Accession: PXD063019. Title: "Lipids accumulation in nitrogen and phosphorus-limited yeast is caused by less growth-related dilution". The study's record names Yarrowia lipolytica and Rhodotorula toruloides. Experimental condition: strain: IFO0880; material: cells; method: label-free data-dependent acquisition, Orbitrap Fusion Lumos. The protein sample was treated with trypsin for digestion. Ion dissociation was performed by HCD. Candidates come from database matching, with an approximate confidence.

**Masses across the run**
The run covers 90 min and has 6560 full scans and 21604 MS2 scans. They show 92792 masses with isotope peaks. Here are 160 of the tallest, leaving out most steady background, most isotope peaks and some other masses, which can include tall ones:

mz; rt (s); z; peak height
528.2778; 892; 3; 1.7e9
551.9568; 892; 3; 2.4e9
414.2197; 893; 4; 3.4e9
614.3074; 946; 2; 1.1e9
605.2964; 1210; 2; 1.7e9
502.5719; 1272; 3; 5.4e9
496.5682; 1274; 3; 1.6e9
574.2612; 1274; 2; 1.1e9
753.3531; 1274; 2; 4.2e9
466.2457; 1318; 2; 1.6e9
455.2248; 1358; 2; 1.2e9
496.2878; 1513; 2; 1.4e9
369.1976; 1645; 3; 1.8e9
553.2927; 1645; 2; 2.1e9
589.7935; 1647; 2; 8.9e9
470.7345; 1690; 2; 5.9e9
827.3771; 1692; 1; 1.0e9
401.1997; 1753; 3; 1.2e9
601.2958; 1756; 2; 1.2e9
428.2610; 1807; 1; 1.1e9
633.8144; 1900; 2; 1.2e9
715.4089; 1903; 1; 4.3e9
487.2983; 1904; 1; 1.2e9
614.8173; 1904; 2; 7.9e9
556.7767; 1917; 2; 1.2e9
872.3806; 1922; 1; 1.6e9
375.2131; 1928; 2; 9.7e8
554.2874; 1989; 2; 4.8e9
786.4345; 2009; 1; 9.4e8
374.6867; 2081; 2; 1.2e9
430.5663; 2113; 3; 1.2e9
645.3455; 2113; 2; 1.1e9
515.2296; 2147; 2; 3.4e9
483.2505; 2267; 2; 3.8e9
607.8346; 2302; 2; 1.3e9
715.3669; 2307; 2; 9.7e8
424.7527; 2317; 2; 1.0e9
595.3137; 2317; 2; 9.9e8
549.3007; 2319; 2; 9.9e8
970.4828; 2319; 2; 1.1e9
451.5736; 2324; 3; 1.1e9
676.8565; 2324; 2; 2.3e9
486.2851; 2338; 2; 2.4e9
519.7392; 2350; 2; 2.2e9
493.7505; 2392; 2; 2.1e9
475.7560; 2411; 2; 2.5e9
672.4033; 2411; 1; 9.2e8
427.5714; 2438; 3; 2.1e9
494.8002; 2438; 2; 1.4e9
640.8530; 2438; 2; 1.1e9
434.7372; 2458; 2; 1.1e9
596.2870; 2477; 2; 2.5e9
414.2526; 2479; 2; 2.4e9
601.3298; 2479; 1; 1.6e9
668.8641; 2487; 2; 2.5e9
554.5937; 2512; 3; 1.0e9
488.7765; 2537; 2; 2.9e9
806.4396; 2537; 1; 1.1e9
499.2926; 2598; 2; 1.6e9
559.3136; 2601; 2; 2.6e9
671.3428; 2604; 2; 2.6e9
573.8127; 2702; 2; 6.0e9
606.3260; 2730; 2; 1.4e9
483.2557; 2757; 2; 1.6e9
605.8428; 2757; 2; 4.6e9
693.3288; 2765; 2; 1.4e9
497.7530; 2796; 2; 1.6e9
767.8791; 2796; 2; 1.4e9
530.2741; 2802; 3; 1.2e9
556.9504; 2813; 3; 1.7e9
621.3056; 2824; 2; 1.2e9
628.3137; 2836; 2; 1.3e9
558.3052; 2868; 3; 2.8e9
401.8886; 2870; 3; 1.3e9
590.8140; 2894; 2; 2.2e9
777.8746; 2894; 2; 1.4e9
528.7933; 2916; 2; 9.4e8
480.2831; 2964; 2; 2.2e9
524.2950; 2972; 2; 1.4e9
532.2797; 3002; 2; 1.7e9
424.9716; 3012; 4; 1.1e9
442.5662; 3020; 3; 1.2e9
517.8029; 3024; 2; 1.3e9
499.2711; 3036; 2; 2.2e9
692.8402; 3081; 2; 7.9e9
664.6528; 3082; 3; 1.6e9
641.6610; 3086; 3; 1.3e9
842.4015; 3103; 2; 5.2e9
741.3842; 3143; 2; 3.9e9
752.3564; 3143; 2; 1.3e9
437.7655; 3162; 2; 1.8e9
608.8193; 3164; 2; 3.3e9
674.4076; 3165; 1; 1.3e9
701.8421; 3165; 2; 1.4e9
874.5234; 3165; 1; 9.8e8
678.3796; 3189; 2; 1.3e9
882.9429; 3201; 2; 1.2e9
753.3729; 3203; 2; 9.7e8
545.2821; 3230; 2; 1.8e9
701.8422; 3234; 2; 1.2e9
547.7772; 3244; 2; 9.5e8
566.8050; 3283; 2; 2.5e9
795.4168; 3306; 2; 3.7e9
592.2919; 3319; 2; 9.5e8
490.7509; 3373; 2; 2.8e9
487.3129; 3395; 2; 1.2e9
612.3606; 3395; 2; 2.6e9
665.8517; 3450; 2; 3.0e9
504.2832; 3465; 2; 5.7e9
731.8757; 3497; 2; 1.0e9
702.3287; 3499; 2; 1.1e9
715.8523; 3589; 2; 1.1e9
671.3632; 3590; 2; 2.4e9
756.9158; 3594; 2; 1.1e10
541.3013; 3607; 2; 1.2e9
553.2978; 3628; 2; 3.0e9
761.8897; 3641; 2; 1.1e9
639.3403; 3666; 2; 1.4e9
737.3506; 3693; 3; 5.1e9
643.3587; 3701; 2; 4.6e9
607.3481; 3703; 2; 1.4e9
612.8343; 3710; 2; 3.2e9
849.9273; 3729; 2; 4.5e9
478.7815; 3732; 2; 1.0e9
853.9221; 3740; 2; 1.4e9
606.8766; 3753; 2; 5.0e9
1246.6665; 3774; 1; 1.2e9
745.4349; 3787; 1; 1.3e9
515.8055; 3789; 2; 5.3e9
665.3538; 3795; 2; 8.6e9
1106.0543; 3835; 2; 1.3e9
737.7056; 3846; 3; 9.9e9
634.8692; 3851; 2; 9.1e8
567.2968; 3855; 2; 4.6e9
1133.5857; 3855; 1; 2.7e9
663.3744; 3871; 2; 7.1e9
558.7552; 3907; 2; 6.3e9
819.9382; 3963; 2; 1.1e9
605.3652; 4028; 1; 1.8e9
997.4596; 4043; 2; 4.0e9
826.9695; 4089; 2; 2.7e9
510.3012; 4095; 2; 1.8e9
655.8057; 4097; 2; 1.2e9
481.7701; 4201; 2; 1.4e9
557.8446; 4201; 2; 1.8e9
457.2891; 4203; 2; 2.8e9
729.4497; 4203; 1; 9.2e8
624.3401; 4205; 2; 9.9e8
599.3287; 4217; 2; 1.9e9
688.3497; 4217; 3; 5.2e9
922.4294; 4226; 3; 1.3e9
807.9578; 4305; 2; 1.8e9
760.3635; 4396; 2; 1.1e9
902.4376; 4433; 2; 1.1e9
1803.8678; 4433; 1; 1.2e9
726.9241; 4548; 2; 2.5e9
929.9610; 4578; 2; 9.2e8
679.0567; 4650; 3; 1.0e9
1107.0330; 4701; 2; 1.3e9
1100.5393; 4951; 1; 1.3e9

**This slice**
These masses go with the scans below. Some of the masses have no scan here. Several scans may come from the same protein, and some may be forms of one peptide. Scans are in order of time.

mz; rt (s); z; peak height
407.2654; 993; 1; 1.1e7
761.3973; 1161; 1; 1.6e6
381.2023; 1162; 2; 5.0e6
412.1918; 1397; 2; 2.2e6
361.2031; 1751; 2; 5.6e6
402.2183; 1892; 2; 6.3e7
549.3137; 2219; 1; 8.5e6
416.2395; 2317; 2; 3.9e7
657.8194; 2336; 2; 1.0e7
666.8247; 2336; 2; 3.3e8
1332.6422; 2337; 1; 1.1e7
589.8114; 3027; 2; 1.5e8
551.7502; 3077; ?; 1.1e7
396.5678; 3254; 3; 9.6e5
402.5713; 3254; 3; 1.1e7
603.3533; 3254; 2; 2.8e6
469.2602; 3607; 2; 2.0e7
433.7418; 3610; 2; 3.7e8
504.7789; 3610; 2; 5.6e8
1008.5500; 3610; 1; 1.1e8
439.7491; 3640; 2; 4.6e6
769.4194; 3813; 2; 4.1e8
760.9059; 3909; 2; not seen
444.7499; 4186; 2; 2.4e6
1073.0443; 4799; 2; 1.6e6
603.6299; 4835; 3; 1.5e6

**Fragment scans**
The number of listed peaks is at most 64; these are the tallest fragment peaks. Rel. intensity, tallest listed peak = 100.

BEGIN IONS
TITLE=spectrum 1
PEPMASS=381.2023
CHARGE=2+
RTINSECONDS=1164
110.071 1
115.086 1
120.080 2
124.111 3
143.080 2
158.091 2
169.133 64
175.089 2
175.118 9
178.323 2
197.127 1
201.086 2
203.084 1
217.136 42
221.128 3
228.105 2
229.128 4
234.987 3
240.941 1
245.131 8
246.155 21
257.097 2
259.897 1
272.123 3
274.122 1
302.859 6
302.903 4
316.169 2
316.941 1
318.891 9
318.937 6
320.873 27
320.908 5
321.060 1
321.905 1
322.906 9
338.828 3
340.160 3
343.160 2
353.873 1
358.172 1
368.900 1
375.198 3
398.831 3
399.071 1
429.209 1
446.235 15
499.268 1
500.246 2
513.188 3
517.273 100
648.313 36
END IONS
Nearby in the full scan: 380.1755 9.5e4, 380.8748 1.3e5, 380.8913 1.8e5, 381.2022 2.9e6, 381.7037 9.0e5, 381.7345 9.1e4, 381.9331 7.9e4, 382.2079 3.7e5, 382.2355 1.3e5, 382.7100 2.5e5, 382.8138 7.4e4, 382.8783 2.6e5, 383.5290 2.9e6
Assignments:
175.118 → y1 +R
246.155 → y2 +A
375.198 → y3 +E
446.235 → y4 +A
517.273 → y5 +A
648.313 → y6 +M
245.131 → b2 +LM
316.169 → b3 +A
158.091 → y1-NH3
229.128 → y2-NH3
358.172 → y3-NH3
429.209 → y4-NH3
500.246 → y5-NH3
217.136 → a2
115.086 → int AA-CO
143.080 → int AA
175.089 → int MA-CO
201.086 → int AE
203.084 → int MA
272.123 → int AAE
274.122 → int MAA
343.160 → int AAEA
Peptide call: LMAAEAR (prob. 99%)
Protein: BY PROTMAP: gi|472586165|gb|EMS23693.1| transcription factor (Snd1/p100) [Rhodosporidium toruloides NP11] gi|647397749|emb|CDR40985.1| RHTO0S05e10352g1_1 [Rhodosporidium toruloides] (FGENESH: predicted gene_12.290, A0A0K3CKV6)

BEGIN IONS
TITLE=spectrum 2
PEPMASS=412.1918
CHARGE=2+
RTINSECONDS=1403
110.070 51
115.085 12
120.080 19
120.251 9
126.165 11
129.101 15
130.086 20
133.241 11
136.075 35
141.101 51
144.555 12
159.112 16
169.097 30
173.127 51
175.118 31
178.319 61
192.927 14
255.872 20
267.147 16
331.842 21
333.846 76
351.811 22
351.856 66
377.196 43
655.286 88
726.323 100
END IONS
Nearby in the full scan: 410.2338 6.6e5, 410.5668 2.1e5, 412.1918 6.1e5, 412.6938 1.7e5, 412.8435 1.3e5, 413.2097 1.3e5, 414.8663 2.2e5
Assignments:
175.118 → y1 +R
377.196 → y3 +AM
655.286 → y5 +YD
726.323 → y6 +A
169.097 → b2 +PA
141.101 → a2
136.075 → Y immonium
Peptide call: PAYDAMR (prob. 95%)
Protein: BY PROTMAP: gi|472584402|gb|EMS21996.1| DNA/RNA helicase, DEAD/DEAH box type [Rhodosporidium toruloides NP11] gi|647395260|emb|CDR36546.1| RHTO0S02e03576g1_1 [Rhodosporidium toruloides] (FGENESH: predicted gene_8.401, A0A0K3CJH8)

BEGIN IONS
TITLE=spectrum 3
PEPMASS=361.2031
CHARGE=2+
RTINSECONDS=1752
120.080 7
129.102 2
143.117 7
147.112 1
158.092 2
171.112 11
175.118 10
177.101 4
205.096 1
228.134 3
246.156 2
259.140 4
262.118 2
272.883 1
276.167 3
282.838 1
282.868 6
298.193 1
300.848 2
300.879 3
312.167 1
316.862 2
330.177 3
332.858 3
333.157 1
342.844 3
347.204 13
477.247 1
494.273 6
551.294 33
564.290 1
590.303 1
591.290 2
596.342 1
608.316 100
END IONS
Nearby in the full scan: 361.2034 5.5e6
Assignments:
175.118 → y1 +R
276.167 → y2 +T
347.204 → y3 +A
494.273 → y4 +F
551.294 → y5 +G
608.316 → y6 +G
171.112 → b2 +LG
228.134 → b3 +G
158.092 → y1-NH3
259.140 → y2-NH3
330.177 → y3-NH3
477.247 → y4-NH3
590.303 → y6-H2O
591.290 → y6-NH3
143.117 → a2
177.101 → int GF-CO
205.096 → int GF
262.118 → int GGF
333.157 → int GGFA
120.080 → F immonium
Peptide call: LGGFATR (prob. 99%)
Protein: BY PROTMAP: gi|472584402|gb|EMS21996.1| DNA/RNA helicase, DEAD/DEAH box type [Rhodosporidium toruloides NP11] gi|647395260|emb|CDR36546.1| RHTO0S02e03576g1_1 [Rhodosporidium toruloides] (FGENESH: predicted gene_8.401, A0A0K3CJH8)

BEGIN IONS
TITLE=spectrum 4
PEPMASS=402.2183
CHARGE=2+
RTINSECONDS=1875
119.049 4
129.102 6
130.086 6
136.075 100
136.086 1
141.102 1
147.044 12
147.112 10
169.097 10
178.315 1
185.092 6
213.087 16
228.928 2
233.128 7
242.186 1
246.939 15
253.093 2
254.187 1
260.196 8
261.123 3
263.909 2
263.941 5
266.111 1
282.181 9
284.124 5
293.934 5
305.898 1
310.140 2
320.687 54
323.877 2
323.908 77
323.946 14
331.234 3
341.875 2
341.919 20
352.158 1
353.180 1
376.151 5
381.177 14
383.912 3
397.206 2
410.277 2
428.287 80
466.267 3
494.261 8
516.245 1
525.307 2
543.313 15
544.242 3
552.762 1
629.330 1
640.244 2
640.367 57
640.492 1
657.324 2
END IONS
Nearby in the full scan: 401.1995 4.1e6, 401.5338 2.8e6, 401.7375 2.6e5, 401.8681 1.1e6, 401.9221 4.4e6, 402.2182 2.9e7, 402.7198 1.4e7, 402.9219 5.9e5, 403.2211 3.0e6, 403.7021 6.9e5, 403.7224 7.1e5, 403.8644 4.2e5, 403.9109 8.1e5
Assignments:
147.112 → y1 +K
260.196 → y2 +I
331.234 → y3 +A
428.287 → y4 +P
543.313 → y5 +D
640.367 → y6 +P
320.687 → y6(2+)
261.123 → b2 +YP
376.151 → b3 +D
544.242 → b5 +PA
657.324 → b6 +I
129.102 → y1-H2O
130.086 → y1-NH3
242.186 → y2-H2O
410.277 → y4-H2O
525.307 → y5-H2O
233.128 → a2
516.245 → a5
629.330 → a6
141.102 → int PA-CO
169.097 → int PA
185.092 → int PD-CO
213.087 → int PD
282.181 → int PAI
284.124 → int DPA
310.140 → int PDP
381.177 → int PDPA
397.206 → int DPAI
494.261 → int PDPAI
136.075 → Y immonium
Peptide call: YPDPAIK (prob. 99%)
Protein: 40S ribosomal protein S4 (AAT19DRAFT_8696, A0A2T0AHZ5)

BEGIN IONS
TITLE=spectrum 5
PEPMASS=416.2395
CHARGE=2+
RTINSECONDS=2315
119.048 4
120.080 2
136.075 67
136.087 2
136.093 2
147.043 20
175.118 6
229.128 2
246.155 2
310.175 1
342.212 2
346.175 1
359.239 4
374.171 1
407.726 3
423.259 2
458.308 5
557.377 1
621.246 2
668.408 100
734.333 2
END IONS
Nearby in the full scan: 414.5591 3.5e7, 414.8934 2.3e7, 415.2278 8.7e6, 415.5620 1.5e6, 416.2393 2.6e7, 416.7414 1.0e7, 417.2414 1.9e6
Assignments: no ion series assigned
Peptide call: unidentified

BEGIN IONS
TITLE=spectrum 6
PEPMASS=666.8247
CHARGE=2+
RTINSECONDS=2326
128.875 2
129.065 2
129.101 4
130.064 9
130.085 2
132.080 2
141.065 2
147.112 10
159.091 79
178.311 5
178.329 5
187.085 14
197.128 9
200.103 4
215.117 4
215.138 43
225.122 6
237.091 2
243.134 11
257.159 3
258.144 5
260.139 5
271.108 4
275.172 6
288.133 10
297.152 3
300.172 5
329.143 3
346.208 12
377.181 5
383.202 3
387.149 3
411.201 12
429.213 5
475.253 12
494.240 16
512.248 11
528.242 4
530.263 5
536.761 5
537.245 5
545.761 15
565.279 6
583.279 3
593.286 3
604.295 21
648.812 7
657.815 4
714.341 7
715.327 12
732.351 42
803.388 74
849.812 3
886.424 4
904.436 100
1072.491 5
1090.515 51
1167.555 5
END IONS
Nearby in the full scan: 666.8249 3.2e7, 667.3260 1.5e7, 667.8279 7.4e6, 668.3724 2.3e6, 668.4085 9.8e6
Assignments:
147.112 → y1 +K
275.172 → y2 +Q
346.208 → y3 +A
475.253 → y4 +E
604.295 → y5 +E
732.351 → y6 +Q
803.388 → y7 +A
904.436 → y8 +T
1090.515 → y9 +W
545.761 → y9(2+)
243.134 → b2 +EL
429.213 → b3 +W
530.263 → b4 +T
129.101 → y1-H2O
130.085 → y1-NH3
257.159 → y2-H2O
258.144 → y2-NH3
714.341 → y6-H2O
715.327 → y6-NH3
886.424 → y8-H2O
536.761 → y9-H2O(2+)
537.245 → y9-NH3(2+)
225.122 → b2-H2O
411.201 → b3-H2O
512.248 → b4-H2O
215.138 → a2
657.815 → prec-H2O(2+)
200.103 → int AQ
260.139 → int WT-CO
288.133 → int WT
300.172 → int LW
329.143 → int AQE
387.149 → int QEE
159.091 → W immonium
Peptide call: ELWTAQEEAQK (prob. 99%)
Protein: BY PROTMAP: gi|472586165|gb|EMS23693.1| transcription factor (Snd1/p100) [Rhodosporidium toruloides NP11] gi|647397749|emb|CDR40985.1| RHTO0S05e10352g1_1 [Rhodosporidium toruloides] (FGENESH: predicted gene_12.290, A0A0K3CKV6)

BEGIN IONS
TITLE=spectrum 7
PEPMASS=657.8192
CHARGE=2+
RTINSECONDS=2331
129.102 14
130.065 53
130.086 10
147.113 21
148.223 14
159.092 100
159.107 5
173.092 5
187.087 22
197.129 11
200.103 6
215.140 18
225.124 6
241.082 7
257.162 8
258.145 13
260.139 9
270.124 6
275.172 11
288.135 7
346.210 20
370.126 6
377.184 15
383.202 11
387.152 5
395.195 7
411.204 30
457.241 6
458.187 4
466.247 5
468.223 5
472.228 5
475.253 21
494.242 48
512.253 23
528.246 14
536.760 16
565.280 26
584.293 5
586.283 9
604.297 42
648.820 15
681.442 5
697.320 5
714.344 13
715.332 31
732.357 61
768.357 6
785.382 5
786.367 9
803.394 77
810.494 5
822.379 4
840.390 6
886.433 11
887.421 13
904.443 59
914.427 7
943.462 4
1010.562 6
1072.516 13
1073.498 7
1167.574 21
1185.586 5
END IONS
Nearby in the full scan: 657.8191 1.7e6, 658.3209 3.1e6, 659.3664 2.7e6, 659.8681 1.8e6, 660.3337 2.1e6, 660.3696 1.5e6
Against scan 6, the neutral mass is about 18.01 Da lighter. Shared peaks include that scan's y1, y2, y3, y4, y5, y6, y7 and y8. Shifted by that mass: that scan's b2 to 225.124, b3 to 411.204, b4 to 512.253.
Assignments:
147.113 → y1 +K
275.172 → y2 +Q
346.210 → y3 +A
475.253 → y4 +E
604.297 → y5 +E
732.357 → y6 +Q
803.394 → y7 +A
904.443 → y8 +T
225.124 → b2 +[-18.0106]-EL
411.204 → b3 +W
512.253 → b4 +T
840.390 → b7 +AQE
129.102 → y1-H2O
130.086 → y1-NH3
257.162 → y2-H2O
258.145 → y2-NH3
457.241 → y4-H2O
586.283 → y5-H2O
714.344 → y6-H2O
715.332 → y6-NH3
785.382 → y7-H2O
786.367 → y7-NH3
886.433 → y8-H2O
887.421 → y8-NH3
1072.516 → y9-H2O
1073.498 → y9-NH3
536.760 → y9-H2O(2+)
1185.586 → y10-H2O
494.242 → b4-H2O
565.280 → b5-H2O
822.379 → b7-H2O
197.129 → a2
648.820 → prec-H2O(2+)
173.092 → int TA
200.103 → int AQ
260.139 → int WT-CO
270.124 → int WT-H2O
288.135 → int WT
387.152 → int QEE
458.187 → int AQEE
159.092 → W immonium
Peptide call: [-18.0106]-ELWTAQEEAQK (prob. 75%)
Protein: BY PROTMAP: gi|472586165|gb|EMS23693.1| transcription factor (Snd1/p100) [Rhodosporidium toruloides NP11] gi|647397749|emb|CDR40985.1| RHTO0S05e10352g1_1 [Rhodosporidium toruloides] (FGENESH: predicted gene_12.290, A0A0K3CKV6), if the peptide is right

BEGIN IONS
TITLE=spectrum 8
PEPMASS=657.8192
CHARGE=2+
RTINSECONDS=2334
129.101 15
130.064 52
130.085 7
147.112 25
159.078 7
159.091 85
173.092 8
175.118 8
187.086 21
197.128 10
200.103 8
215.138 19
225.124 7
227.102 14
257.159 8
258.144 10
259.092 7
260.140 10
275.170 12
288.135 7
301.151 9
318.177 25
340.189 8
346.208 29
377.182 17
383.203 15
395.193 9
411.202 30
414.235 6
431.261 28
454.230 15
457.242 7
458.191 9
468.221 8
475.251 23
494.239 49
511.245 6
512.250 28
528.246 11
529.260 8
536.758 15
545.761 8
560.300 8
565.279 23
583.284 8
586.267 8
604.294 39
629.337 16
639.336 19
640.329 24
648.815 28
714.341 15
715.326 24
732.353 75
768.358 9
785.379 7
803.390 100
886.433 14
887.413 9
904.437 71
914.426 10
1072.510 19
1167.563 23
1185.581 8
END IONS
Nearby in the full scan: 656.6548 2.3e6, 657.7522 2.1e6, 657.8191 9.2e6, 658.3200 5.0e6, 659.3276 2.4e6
Assignments: no ion series assigned
Peptide call: no reliable match

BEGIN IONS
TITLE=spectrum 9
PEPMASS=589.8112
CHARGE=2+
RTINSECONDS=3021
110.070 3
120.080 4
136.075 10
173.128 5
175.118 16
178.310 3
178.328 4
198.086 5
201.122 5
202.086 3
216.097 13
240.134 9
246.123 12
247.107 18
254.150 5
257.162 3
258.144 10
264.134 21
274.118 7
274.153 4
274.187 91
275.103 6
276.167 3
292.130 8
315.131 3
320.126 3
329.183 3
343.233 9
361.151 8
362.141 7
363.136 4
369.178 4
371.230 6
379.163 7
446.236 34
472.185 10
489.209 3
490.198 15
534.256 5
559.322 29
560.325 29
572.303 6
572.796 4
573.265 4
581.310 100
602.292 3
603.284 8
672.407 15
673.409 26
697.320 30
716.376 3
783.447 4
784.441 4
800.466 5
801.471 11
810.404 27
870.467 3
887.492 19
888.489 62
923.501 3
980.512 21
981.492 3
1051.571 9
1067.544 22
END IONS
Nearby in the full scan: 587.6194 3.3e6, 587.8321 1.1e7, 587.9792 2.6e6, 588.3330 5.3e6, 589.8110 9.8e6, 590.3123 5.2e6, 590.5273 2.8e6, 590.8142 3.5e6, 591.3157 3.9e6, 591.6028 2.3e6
Assignments:
175.118 → y1 +R
274.187 → y2 +V
446.236 → y4 +GD
559.322 → y5 +L
672.407 → y6 +L
800.466 → y7 +Q
887.492 → y8 +S
292.130 → b2 +QY
379.163 → b3 +S
257.162 → y2-NH3
783.447 → y7-NH3
870.467 → y8-NH3
274.118 → b2-H2O
275.103 → b2-NH3
361.151 → b3-H2O
362.141 → b3-NH3
489.209 → b4-H2O
490.198 → b4-NH3
602.292 → b5-H2O
603.284 → b5-NH3
264.134 → a2
329.183 → int SQL
136.075 → Y immonium
Peptide call: QYSQLLGDVR (prob. 99%)
Protein: BY PROTMAP: gi|342321228|gb|EGU13163.1| Nucleoporin-interacting protein NIC96 [Rhodotorula glutinis ATCC 204091] (FGENESH: predicted gene_7.4, A0A0K3CFL4)

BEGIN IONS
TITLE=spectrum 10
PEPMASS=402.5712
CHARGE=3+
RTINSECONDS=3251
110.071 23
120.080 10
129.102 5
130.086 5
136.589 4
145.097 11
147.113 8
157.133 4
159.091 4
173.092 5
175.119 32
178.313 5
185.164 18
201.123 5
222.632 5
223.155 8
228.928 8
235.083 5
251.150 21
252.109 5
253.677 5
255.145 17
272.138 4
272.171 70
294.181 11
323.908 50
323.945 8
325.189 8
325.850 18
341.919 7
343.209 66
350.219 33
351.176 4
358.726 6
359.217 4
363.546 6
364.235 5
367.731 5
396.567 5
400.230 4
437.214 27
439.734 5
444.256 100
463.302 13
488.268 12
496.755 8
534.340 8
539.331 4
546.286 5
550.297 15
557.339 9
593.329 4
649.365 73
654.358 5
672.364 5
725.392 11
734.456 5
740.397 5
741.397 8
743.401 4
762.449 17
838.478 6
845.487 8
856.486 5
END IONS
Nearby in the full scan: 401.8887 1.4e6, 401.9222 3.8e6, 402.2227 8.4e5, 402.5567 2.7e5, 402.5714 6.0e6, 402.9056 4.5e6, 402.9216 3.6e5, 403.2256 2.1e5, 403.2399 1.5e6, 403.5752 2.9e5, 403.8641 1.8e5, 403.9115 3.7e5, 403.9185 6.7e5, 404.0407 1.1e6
Assignments:
175.119 → y1 +R
272.171 → y2 +P
136.589 → y2(2+)
343.209 → y3 +A
444.256 → y4 +T
222.632 → y4(2+)
557.339 → y5 +L
672.364 → y6 +D
743.401 → y7 +A
856.486 → y8 +L
350.219 → b3 +VLH
463.302 → b4 +L
534.340 → b5 +A
649.365 → b6 +D
325.189 → b6(2+)
762.449 → b7 +L
255.145 → y2-NH3
539.331 → y5-H2O
654.358 → y6-H2O
725.392 → y7-H2O
838.478 → y8-H2O
488.268 → y9-H2O(2+)
845.487 → b8-H2O
185.164 → a2
734.456 → a7
396.567 → prec-H2O(3+)
145.097 → int TA-CO
173.092 → int TA
223.155 → int LH-CO
251.150 → int LH
364.235 → int LHL
437.214 → int HLAD
110.071 → H immonium
Peptide call: VLHLADLTAPR (prob. 99%)
Protein: BY PROTMAP: gi|472586165|gb|EMS23693.1| transcription factor (Snd1/p100) [Rhodosporidium toruloides NP11] gi|647397749|emb|CDR40985.1| RHTO0S05e10352g1_1 [Rhodosporidium toruloides] (FGENESH: predicted gene_12.290, A0A0K3CKV6)

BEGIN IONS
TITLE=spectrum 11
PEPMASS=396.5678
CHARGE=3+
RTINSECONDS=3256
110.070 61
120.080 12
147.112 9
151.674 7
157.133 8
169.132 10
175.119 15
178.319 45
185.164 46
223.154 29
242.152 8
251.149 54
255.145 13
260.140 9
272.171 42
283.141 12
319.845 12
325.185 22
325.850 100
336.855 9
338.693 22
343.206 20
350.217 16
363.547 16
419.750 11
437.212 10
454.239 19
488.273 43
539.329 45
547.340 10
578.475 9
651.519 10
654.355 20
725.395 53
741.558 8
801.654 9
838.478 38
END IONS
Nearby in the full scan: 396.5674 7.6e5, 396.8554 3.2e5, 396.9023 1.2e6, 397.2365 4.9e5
Compared with scan 10, the neutral mass is about 18.01 Da lighter. Shared peaks include scan 10's b3, b6(2+), y1, y2 and y3. Moved by the same mass: that scan's y5 to 539.329, y6 to 654.355, y7 to 725.395, y8 to 838.478.
Assignments:
175.119 → y1 +R
272.171 → y2 +P
343.206 → y3 +A
539.329 → y5 +LT[-18.0106]
654.355 → y6 +D
725.395 → y7 +A
838.478 → y8 +L
419.750 → y8(2+)
488.273 → y9(2+) +H
325.850 → y9(3+)
363.547 → y10(3+) +L
350.217 → b3 +VLH
325.185 → b6(2+) +LAD
255.145 → y2-NH3
185.164 → a2
223.154 → int LH-CO
251.149 → int LH
437.212 → int HLAD
110.070 → H immonium
Peptide call: VLHLADLT[-18.0106]APR (prob. 85%)
Protein: BY PROTMAP: gi|472586165|gb|EMS23693.1| transcription factor (Snd1/p100) [Rhodosporidium toruloides NP11] gi|647397749|emb|CDR40985.1| RHTO0S05e10352g1_1 [Rhodosporidium toruloides] (FGENESH: predicted gene_12.290, A0A0K3CKV6)

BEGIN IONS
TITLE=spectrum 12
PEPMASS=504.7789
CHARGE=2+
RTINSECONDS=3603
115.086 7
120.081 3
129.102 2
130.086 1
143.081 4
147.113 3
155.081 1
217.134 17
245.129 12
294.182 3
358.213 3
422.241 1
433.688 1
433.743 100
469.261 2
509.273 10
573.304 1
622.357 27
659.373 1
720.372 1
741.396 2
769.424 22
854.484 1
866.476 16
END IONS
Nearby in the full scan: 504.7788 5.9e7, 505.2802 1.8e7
Assignments:
147.113 → y1 +K
294.182 → y2 +F
422.241 → y3 +Q
509.273 → y4 +S
622.357 → y5 +L
769.424 → y6 +F
866.476 → y7 +P
433.743 → y7(2+)
469.261 → y8(2+) +A
143.081 → b2 +AA
129.102 → y1-H2O
130.086 → y1-NH3
115.086 → a2
217.134 → int PF-CO
245.129 → int PF
358.213 → int PFL
573.304 → int PFLSQ
720.372 → int PFLSQF
120.081 → F immonium
Peptide call: AAPFLSQFK (prob. 99%)
Protein: BY PROTMAP: gi|472586165|gb|EMS23693.1| transcription factor (Snd1/p100) [Rhodosporidium toruloides NP11] gi|647397749|emb|CDR40985.1| RHTO0S05e10352g1_1 [Rhodosporidium toruloides] (FGENESH: predicted gene_12.290, A0A0K3CKV6)

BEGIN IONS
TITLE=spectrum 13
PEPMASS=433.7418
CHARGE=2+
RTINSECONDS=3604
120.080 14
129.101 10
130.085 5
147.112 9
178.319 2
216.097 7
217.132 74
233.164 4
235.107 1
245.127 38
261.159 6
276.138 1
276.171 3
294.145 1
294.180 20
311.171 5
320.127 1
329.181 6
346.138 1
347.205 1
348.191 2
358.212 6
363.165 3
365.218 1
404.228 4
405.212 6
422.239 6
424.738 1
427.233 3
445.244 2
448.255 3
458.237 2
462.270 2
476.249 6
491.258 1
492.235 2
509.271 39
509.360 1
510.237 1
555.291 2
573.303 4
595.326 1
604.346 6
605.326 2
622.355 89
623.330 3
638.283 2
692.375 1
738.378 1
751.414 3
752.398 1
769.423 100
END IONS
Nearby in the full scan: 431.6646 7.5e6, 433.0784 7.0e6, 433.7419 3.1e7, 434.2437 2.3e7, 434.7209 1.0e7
Compared with scan 12, this peptide measures about 142.07 Da lighter. The two peak together, so the shorter may have broken off the longer in the ion source. The peaks in common include scan 12's y1, y2, y3, y4, y5 and y6.
Assignments:
147.112 → y1 +K
294.180 → y2 +F
422.239 → y3 +Q
509.271 → y4 +S
622.355 → y5 +L
769.423 → y6 +F
245.127 → b2 +PF
358.212 → b3 +L
445.244 → b4 +S
573.303 → b5 +Q
129.101 → y1-H2O
130.085 → y1-NH3
276.171 → y2-H2O
404.228 → y3-H2O
405.212 → y3-NH3
491.258 → y4-H2O
604.346 → y5-H2O
605.326 → y5-NH3
751.414 → y6-H2O
752.398 → y6-NH3
427.233 → b4-H2O
555.291 → b5-H2O
217.132 → a2
424.738 → prec-H2O(2+)
216.097 → int SQ
233.164 → int FL-CO
261.159 → int FL
311.171 → int LSQ-H2O
329.181 → int LSQ
348.191 → int FLS
363.165 → int SQF
476.249 → int FLSQ
120.080 → F immonium
Peptide call: PFLSQFK (prob. 99%)
Protein: BY PROTMAP: gi|472586165|gb|EMS23693.1| transcription factor (Snd1/p100) [Rhodosporidium toruloides NP11] gi|647397749|emb|CDR40985.1| RHTO0S05e10352g1_1 [Rhodosporidium toruloides] (FGENESH: predicted gene_12.290, A0A0K3CKV6)

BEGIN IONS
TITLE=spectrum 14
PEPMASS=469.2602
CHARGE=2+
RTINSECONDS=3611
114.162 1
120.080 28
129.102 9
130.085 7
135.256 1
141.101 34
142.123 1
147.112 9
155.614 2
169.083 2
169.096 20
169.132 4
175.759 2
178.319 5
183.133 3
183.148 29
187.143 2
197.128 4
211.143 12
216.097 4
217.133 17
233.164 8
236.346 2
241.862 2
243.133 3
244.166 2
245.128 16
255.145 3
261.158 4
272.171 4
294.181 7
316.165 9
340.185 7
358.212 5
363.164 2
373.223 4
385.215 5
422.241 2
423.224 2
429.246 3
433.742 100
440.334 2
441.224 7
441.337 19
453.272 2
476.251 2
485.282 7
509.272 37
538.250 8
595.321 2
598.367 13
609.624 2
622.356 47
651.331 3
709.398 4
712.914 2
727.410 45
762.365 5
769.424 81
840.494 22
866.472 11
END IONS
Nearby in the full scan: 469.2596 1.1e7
Compared with scan 13, this peptide measures about 71.04 Da heavier. The peaks in common include that scan's y1, y2, y3, y4, y5 and y6. Moved by the same mass: scan 13's b2 to 316.165 (b3 here), b3 to 429.246 (b4 here).
Assignments:
147.112 → y1 +K
294.181 → y2 +F
422.241 → y3 +Q
509.272 → y4 +S
622.356 → y5 +L
769.424 → y6 +F
385.215 → y6(2+)
866.472 → y7 +P
433.742 → y7(2+)
169.096 → b2 +AP
316.165 → b3 +F
429.246 → b4 +L
129.102 → y1-H2O
130.085 → y1-NH3
141.101 → a2
216.097 → int SQ
217.133 → int PF-CO
233.164 → int FL-CO
245.128 → int PF
261.158 → int FL
358.212 → int PFL
363.164 → int SQF
476.251 → int FLSQ
120.080 → F immonium
Peptide call: APFLSQFK (prob. 99%)
Protein: BY PROTMAP: gi|472586165|gb|EMS23693.1| transcription factor (Snd1/p100) [Rhodosporidium toruloides NP11] gi|647397749|emb|CDR40985.1| RHTO0S05e10352g1_1 [Rhodosporidium toruloides] (FGENESH: predicted gene_12.290, A0A0K3CKV6)

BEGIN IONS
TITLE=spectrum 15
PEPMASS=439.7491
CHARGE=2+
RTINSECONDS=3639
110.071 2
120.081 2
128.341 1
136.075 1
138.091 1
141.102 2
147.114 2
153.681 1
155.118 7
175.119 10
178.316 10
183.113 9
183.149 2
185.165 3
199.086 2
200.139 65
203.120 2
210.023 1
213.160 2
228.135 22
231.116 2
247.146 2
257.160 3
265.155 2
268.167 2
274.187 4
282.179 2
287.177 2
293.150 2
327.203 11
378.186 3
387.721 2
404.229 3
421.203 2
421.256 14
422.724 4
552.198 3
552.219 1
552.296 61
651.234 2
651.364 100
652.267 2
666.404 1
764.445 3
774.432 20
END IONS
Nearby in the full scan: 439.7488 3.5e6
Assignments:
175.119 → y1 +R
274.187 → y2 +V
421.256 → y3 +F
552.296 → y4 +M
651.364 → y5 +V
764.445 → y6 +L
228.135 → b2 +NL
327.203 → b3 +V
257.160 → y2-NH3
404.229 → y3-NH3
200.139 → a2
185.165 → int LV-CO
203.120 → int VM-CO
213.160 → int LV
231.116 → int VM
247.146 → int FV
378.186 → int VMF
120.081 → F immonium
Peptide call: NLVMFVR (prob. 99%)
Protein: DnaJ-domain-containing protein (AAT19DRAFT_11149, A0A2S9ZXB0)

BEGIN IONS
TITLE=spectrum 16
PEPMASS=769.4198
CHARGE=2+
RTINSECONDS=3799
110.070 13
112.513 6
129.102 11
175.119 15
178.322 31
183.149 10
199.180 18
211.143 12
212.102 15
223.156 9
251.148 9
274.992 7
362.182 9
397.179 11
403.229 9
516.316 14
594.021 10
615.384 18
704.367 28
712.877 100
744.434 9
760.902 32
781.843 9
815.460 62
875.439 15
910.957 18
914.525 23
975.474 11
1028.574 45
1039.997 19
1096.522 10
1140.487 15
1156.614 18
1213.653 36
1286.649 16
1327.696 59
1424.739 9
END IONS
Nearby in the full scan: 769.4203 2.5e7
Assignments:
175.119 → y1 +R
403.229 → y3 +VE
516.316 → y4 +L
615.384 → y5 +V
744.434 → y6 +E
815.460 → y7 +A
914.525 → y8 +V
1028.574 → y9 +N
1156.614 → y10 +Q
1213.653 → y11 +G
1327.696 → y12 +N
1424.739 → y13 +P
712.877 → y13(2+)
211.143 → b2 +LP
704.367 → y13-NH3(2+)
183.149 → a2
760.902 → prec-NH3(2+)
212.102 → int PN
397.179 → int PNGQ
Peptide call: LPNGQNVAEVLVER (prob. 99%)
Protein: BY PROTMAP: gi|472586165|gb|EMS23693.1| transcription factor (Snd1/p100) [Rhodosporidium toruloides NP11] gi|647397749|emb|CDR40985.1| RHTO0S05e10352g1_1 [Rhodosporidium toruloides] (FGENESH: predicted gene_12.290, A0A0K3CKV6)

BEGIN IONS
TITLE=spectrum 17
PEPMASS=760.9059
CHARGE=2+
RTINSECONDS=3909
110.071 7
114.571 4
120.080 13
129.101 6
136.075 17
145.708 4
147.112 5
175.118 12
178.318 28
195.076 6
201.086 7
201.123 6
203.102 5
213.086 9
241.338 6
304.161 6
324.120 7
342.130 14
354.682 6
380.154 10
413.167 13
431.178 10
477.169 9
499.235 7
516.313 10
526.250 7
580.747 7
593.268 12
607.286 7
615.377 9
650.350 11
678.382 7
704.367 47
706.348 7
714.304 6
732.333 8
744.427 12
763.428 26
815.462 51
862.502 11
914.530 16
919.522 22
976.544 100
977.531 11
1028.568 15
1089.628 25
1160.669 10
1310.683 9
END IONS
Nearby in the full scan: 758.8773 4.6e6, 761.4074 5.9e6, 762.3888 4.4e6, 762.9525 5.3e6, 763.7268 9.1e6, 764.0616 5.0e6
Assignments:
175.118 → y1 +R
304.161 → y2 +E
516.313 → y4 +LV
615.377 → y5 +V
744.427 → y6 +E
815.462 → y7 +A
914.530 → y8 +V
1028.568 → y9 +N
1310.683 → y12 +N[-17.0265]GQ
704.367 → y13(2+) +P
607.286 → b6
706.348 → b7 +V
380.154 → int PN[-17.0265]GQ
593.268 → int PN[-17.0265]GQNV
Peptide call: LPN[-17.0265]GQNVAEVLVER (prob. 45%); else LPNGQ[-17.0265]NVAEVLVER (prob. 30%); else ETEALGGVLSTSLSR via the M+1 peak (prob. 10%)
Protein: BY PROTMAP: gi|472586165|gb|EMS23693.1| transcription factor (Snd1/p100) [Rhodosporidium toruloides NP11] gi|647397749|emb|CDR40985.1| RHTO0S05e10352g1_1 [Rhodosporidium toruloides] (FGENESH: predicted gene_12.290, A0A0K3CKV6), if the peptide is right

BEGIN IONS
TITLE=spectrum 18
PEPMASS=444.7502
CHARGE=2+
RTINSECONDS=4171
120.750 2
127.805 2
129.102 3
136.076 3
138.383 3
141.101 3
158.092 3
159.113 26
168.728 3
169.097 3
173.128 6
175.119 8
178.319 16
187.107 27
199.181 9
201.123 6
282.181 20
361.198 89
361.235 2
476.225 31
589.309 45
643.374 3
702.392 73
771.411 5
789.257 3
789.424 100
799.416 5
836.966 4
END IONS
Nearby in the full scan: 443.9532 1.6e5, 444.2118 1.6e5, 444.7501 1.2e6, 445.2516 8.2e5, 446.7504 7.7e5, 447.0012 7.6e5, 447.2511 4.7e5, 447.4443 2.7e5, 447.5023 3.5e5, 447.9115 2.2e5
Assignments:
175.119 → y1 +R
361.198 → y2 +W
476.225 → y3 +D
589.309 → y4 +L
702.392 → y5 +L
789.424 → y6 +S
187.107 → b2 +VS
158.092 → y1-NH3
771.411 → y6-H2O
169.097 → b2-H2O
282.181 → b3-H2O
159.113 → a2
173.128 → int SL-CO
201.123 → int SL
Peptide call: VSLLDWR (prob. 99%)
Protein: BY PROTMAP: gi|472586165|gb|EMS23693.1| transcription factor (Snd1/p100) [Rhodosporidium toruloides NP11] gi|647397749|emb|CDR40985.1| RHTO0S05e10352g1_1 [Rhodosporidium toruloides] (FGENESH: predicted gene_12.290, A0A0K3CKV6)

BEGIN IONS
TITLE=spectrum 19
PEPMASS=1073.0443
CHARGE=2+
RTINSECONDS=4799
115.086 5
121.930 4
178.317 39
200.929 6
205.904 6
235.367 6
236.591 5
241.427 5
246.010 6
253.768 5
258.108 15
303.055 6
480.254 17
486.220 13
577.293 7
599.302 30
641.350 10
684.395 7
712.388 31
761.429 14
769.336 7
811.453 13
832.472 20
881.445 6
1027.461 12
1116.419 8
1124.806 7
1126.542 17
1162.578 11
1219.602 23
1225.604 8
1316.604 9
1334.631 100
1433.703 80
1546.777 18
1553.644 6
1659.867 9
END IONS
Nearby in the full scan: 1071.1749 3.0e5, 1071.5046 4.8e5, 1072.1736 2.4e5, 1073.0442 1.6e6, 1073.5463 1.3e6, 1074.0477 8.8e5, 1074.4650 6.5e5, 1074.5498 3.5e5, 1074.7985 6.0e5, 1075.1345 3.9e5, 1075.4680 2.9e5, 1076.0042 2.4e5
Assignments:
480.254 → y4
761.429 → y7 +PAI
832.472 → y8 +A
1162.578 → y11 +NTD
1219.602 → y12 +G
1334.631 → y13 +D
1433.703 → y14 +V
1546.777 → y15 +L
1659.867 → y16 +L
258.108 → b3 +AAD
486.220 → b5 +VE
599.302 → b6 +L
712.388 → b7 +L
811.453 → b8 +V
1316.604 → y13-H2O
115.086 → a2
684.395 → a7
Peptide call: AADVELLVDGNTDAPAISFAR (prob. 99%)
Protein: BY PROTMAP: gi|342321228|gb|EGU13163.1| Nucleoporin-interacting protein NIC96 [Rhodotorula glutinis ATCC 204091] (FGENESH: predicted gene_7.4, A0A0K3CFL4)

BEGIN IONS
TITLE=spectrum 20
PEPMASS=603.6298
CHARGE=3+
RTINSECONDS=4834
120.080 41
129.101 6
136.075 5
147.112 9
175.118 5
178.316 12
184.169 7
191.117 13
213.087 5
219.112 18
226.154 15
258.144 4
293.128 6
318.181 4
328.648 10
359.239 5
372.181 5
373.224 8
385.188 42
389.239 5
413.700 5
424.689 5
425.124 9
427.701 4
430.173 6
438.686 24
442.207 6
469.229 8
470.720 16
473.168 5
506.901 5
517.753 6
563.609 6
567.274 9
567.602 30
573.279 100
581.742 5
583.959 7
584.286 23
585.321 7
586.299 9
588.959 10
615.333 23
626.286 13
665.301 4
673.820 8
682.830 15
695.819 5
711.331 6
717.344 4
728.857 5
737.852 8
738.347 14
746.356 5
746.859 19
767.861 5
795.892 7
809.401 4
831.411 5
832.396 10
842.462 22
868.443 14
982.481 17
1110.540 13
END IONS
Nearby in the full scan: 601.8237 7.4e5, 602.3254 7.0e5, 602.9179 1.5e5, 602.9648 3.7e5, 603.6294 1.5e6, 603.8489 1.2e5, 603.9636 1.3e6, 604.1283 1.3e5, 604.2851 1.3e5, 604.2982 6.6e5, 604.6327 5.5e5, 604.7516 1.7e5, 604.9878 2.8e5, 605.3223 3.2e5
Assignments: no ion series assigned
Peptide call: unknown

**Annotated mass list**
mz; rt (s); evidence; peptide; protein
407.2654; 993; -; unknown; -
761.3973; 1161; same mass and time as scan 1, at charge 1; LMAAEAR; BY PROTMAP: gi|472586165|gb|EMS23693.1| transcription factor (Snd1/p100) [Rhodosporidium toruloides NP11] gi|647397749|emb|CDR40985.1| RHTO0S05e10352g1_1 [Rhodosporidium toruloides] (A0A0K3CKV6)
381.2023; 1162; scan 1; LMAAEAR; BY PROTMAP: gi|472586165|gb|EMS23693.1| transcription factor (Snd1/p100) [Rhodosporidium toruloides NP11] gi|647397749|emb|CDR40985.1| RHTO0S05e10352g1_1 [Rhodosporidium toruloides] (A0A0K3CKV6)
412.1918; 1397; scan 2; PAYDAMR; BY PROTMAP: gi|472584402|gb|EMS21996.1| DNA/RNA helicase, DEAD/DEAH box type [Rhodosporidium toruloides NP11] gi|647395260|emb|CDR36546.1| RHTO0S02e03576g1_1 [Rhodosporidium toruloides] (A0A0K3CJH8)
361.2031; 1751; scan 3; LGGFATR; BY PROTMAP: gi|472584402|gb|EMS21996.1| DNA/RNA helicase, DEAD/DEAH box type [Rhodosporidium toruloides NP11] gi|647395260|emb|CDR36546.1| RHTO0S02e03576g1_1 [Rhodosporidium toruloides] (A0A0K3CJH8)
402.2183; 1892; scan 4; YPDPAIK; 40S ribosomal protein S4 (A0A2T0AHZ5)
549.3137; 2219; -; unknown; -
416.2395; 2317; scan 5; unknown; -
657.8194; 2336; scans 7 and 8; [-18.0106]-ELWTAQEEAQK (uncertain); BY PROTMAP: gi|472586165|gb|EMS23693.1| transcription factor (Snd1/p100) [Rhodosporidium toruloides NP11] gi|647397749|emb|CDR40985.1| RHTO0S05e10352g1_1 [Rhodosporidium toruloides] (A0A0K3CKV6), if the peptide is right
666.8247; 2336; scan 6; ELWTAQEEAQK; BY PROTMAP: gi|472586165|gb|EMS23693.1| transcription factor (Snd1/p100) [Rhodosporidium toruloides NP11] gi|647397749|emb|CDR40985.1| RHTO0S05e10352g1_1 [Rhodosporidium toruloides] (A0A0K3CKV6)
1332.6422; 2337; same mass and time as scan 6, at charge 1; ELWTAQEEAQK; BY PROTMAP: gi|472586165|gb|EMS23693.1| transcription factor (Snd1/p100) [Rhodosporidium toruloides NP11] gi|647397749|emb|CDR40985.1| RHTO0S05e10352g1_1 [Rhodosporidium toruloides] (A0A0K3CKV6)
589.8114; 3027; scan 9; QYSQLLGDVR; BY PROTMAP: gi|342321228|gb|EGU13163.1| Nucleoporin-interacting protein NIC96 [Rhodotorula glutinis ATCC 204091] (A0A0K3CFL4)
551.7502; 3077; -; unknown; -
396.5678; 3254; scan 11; VLHLADLT[-18.0106]APR; BY PROTMAP: gi|472586165|gb|EMS23693.1| transcription factor (Snd1/p100) [Rhodosporidium toruloides NP11] gi|647397749|emb|CDR40985.1| RHTO0S05e10352g1_1 [Rhodosporidium toruloides] (A0A0K3CKV6)
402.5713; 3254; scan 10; VLHLADLTAPR; BY PROTMAP: gi|472586165|gb|EMS23693.1| transcription factor (Snd1/p100) [Rhodosporidium toruloides NP11] gi|647397749|emb|CDR40985.1| RHTO0S05e10352g1_1 [Rhodosporidium toruloides] (A0A0K3CKV6)
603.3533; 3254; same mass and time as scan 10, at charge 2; VLHLADLTAPR; BY PROTMAP: gi|472586165|gb|EMS23693.1| transcription factor (Snd1/p100) [Rhodosporidium toruloides NP11] gi|647397749|emb|CDR40985.1| RHTO0S05e10352g1_1 [Rhodosporidium toruloides] (A0A0K3CKV6)
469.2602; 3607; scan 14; APFLSQFK; BY PROTMAP: gi|472586165|gb|EMS23693.1| transcription factor (Snd1/p100) [Rhodosporidium toruloides NP11] gi|647397749|emb|CDR40985.1| RHTO0S05e10352g1_1 [Rhodosporidium toruloides] (A0A0K3CKV6)
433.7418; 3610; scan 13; PFLSQFK; BY PROTMAP: gi|472586165|gb|EMS23693.1| transcription factor (Snd1/p100) [Rhodosporidium toruloides NP11] gi|647397749|emb|CDR40985.1| RHTO0S05e10352g1_1 [Rhodosporidium toruloides] (A0A0K3CKV6)
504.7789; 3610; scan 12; AAPFLSQFK; BY PROTMAP: gi|472586165|gb|EMS23693.1| transcription factor (Snd1/p100) [Rhodosporidium toruloides NP11] gi|647397749|emb|CDR40985.1| RHTO0S05e10352g1_1 [Rhodosporidium toruloides] (A0A0K3CKV6)
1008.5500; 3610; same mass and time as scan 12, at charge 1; AAPFLSQFK; BY PROTMAP: gi|472586165|gb|EMS23693.1| transcription factor (Snd1/p100) [Rhodosporidium toruloides NP11] gi|647397749|emb|CDR40985.1| RHTO0S05e10352g1_1 [Rhodosporidium toruloides] (A0A0K3CKV6)
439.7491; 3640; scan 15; NLVMFVR; DnaJ-domain-containing protein (A0A2S9ZXB0)
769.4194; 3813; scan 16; LPNGQNVAEVLVER; BY PROTMAP: gi|472586165|gb|EMS23693.1| transcription factor (Snd1/p100) [Rhodosporidium toruloides NP11] gi|647397749|emb|CDR40985.1| RHTO0S05e10352g1_1 [Rhodosporidium toruloides] (A0A0K3CKV6)
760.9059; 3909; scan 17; LPN[-17.0265]GQNVAEVLVER (only a guess); BY PROTMAP: gi|472586165|gb|EMS23693.1| transcription factor (Snd1/p100) [Rhodosporidium toruloides NP11] gi|647397749|emb|CDR40985.1| RHTO0S05e10352g1_1 [Rhodosporidium toruloides] (A0A0K3CKV6), if the peptide is right
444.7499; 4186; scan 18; VSLLDWR; BY PROTMAP: gi|472586165|gb|EMS23693.1| transcription factor (Snd1/p100) [Rhodosporidium toruloides NP11] gi|647397749|emb|CDR40985.1| RHTO0S05e10352g1_1 [Rhodosporidium toruloides] (A0A0K3CKV6)
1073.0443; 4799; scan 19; AADVELLVDGNTDAPAISFAR; BY PROTMAP: gi|342321228|gb|EGU13163.1| Nucleoporin-interacting protein NIC96 [Rhodotorula glutinis ATCC 204091] (A0A0K3CFL4)
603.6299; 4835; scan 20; unknown; -

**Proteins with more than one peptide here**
- Scans 1, 6, 10, 11, 12, 13, 14, 16 and 18: 8 peptides of BY PROTMAP: gi|472586165|gb|EMS23693.1| transcription factor (Snd1/p100) [Rhodosporidium toruloides NP11] gi|647397749|emb|CDR40985.1| RHTO0S05e10352g1_1 [Rhodosporidium toruloides] (FGENESH: predicted gene_12.290, A0A0K3CKV6). These scans cover residues 40-50, 464-477, 499-505, 534-542, 655-665 and 825-831 of its 935 residues. Scans 7 and 17 may belong here too.
- Scans 2 and 3: 2 peptides of BY PROTMAP: gi|472584402|gb|EMS21996.1| DNA/RNA helicase, DEAD/DEAH box type [Rhodosporidium toruloides NP11] gi|647395260|emb|CDR36546.1| RHTO0S02e03576g1_1 [Rhodosporidium toruloides] (FGENESH: predicted gene_8.401, A0A0K3CJH8). These scans cover residues 1046-1052 and 1410-1416 of its 1812 residues.
- Scans 9 and 19: 2 peptides of BY PROTMAP: gi|342321228|gb|EGU13163.1| Nucleoporin-interacting protein NIC96 [Rhodotorula glutinis ATCC 204091] (FGENESH: predicted gene_7.4, A0A0K3CFL4). These scans cover residues 1406-1426 and 1481-1490 of its 1753 residues.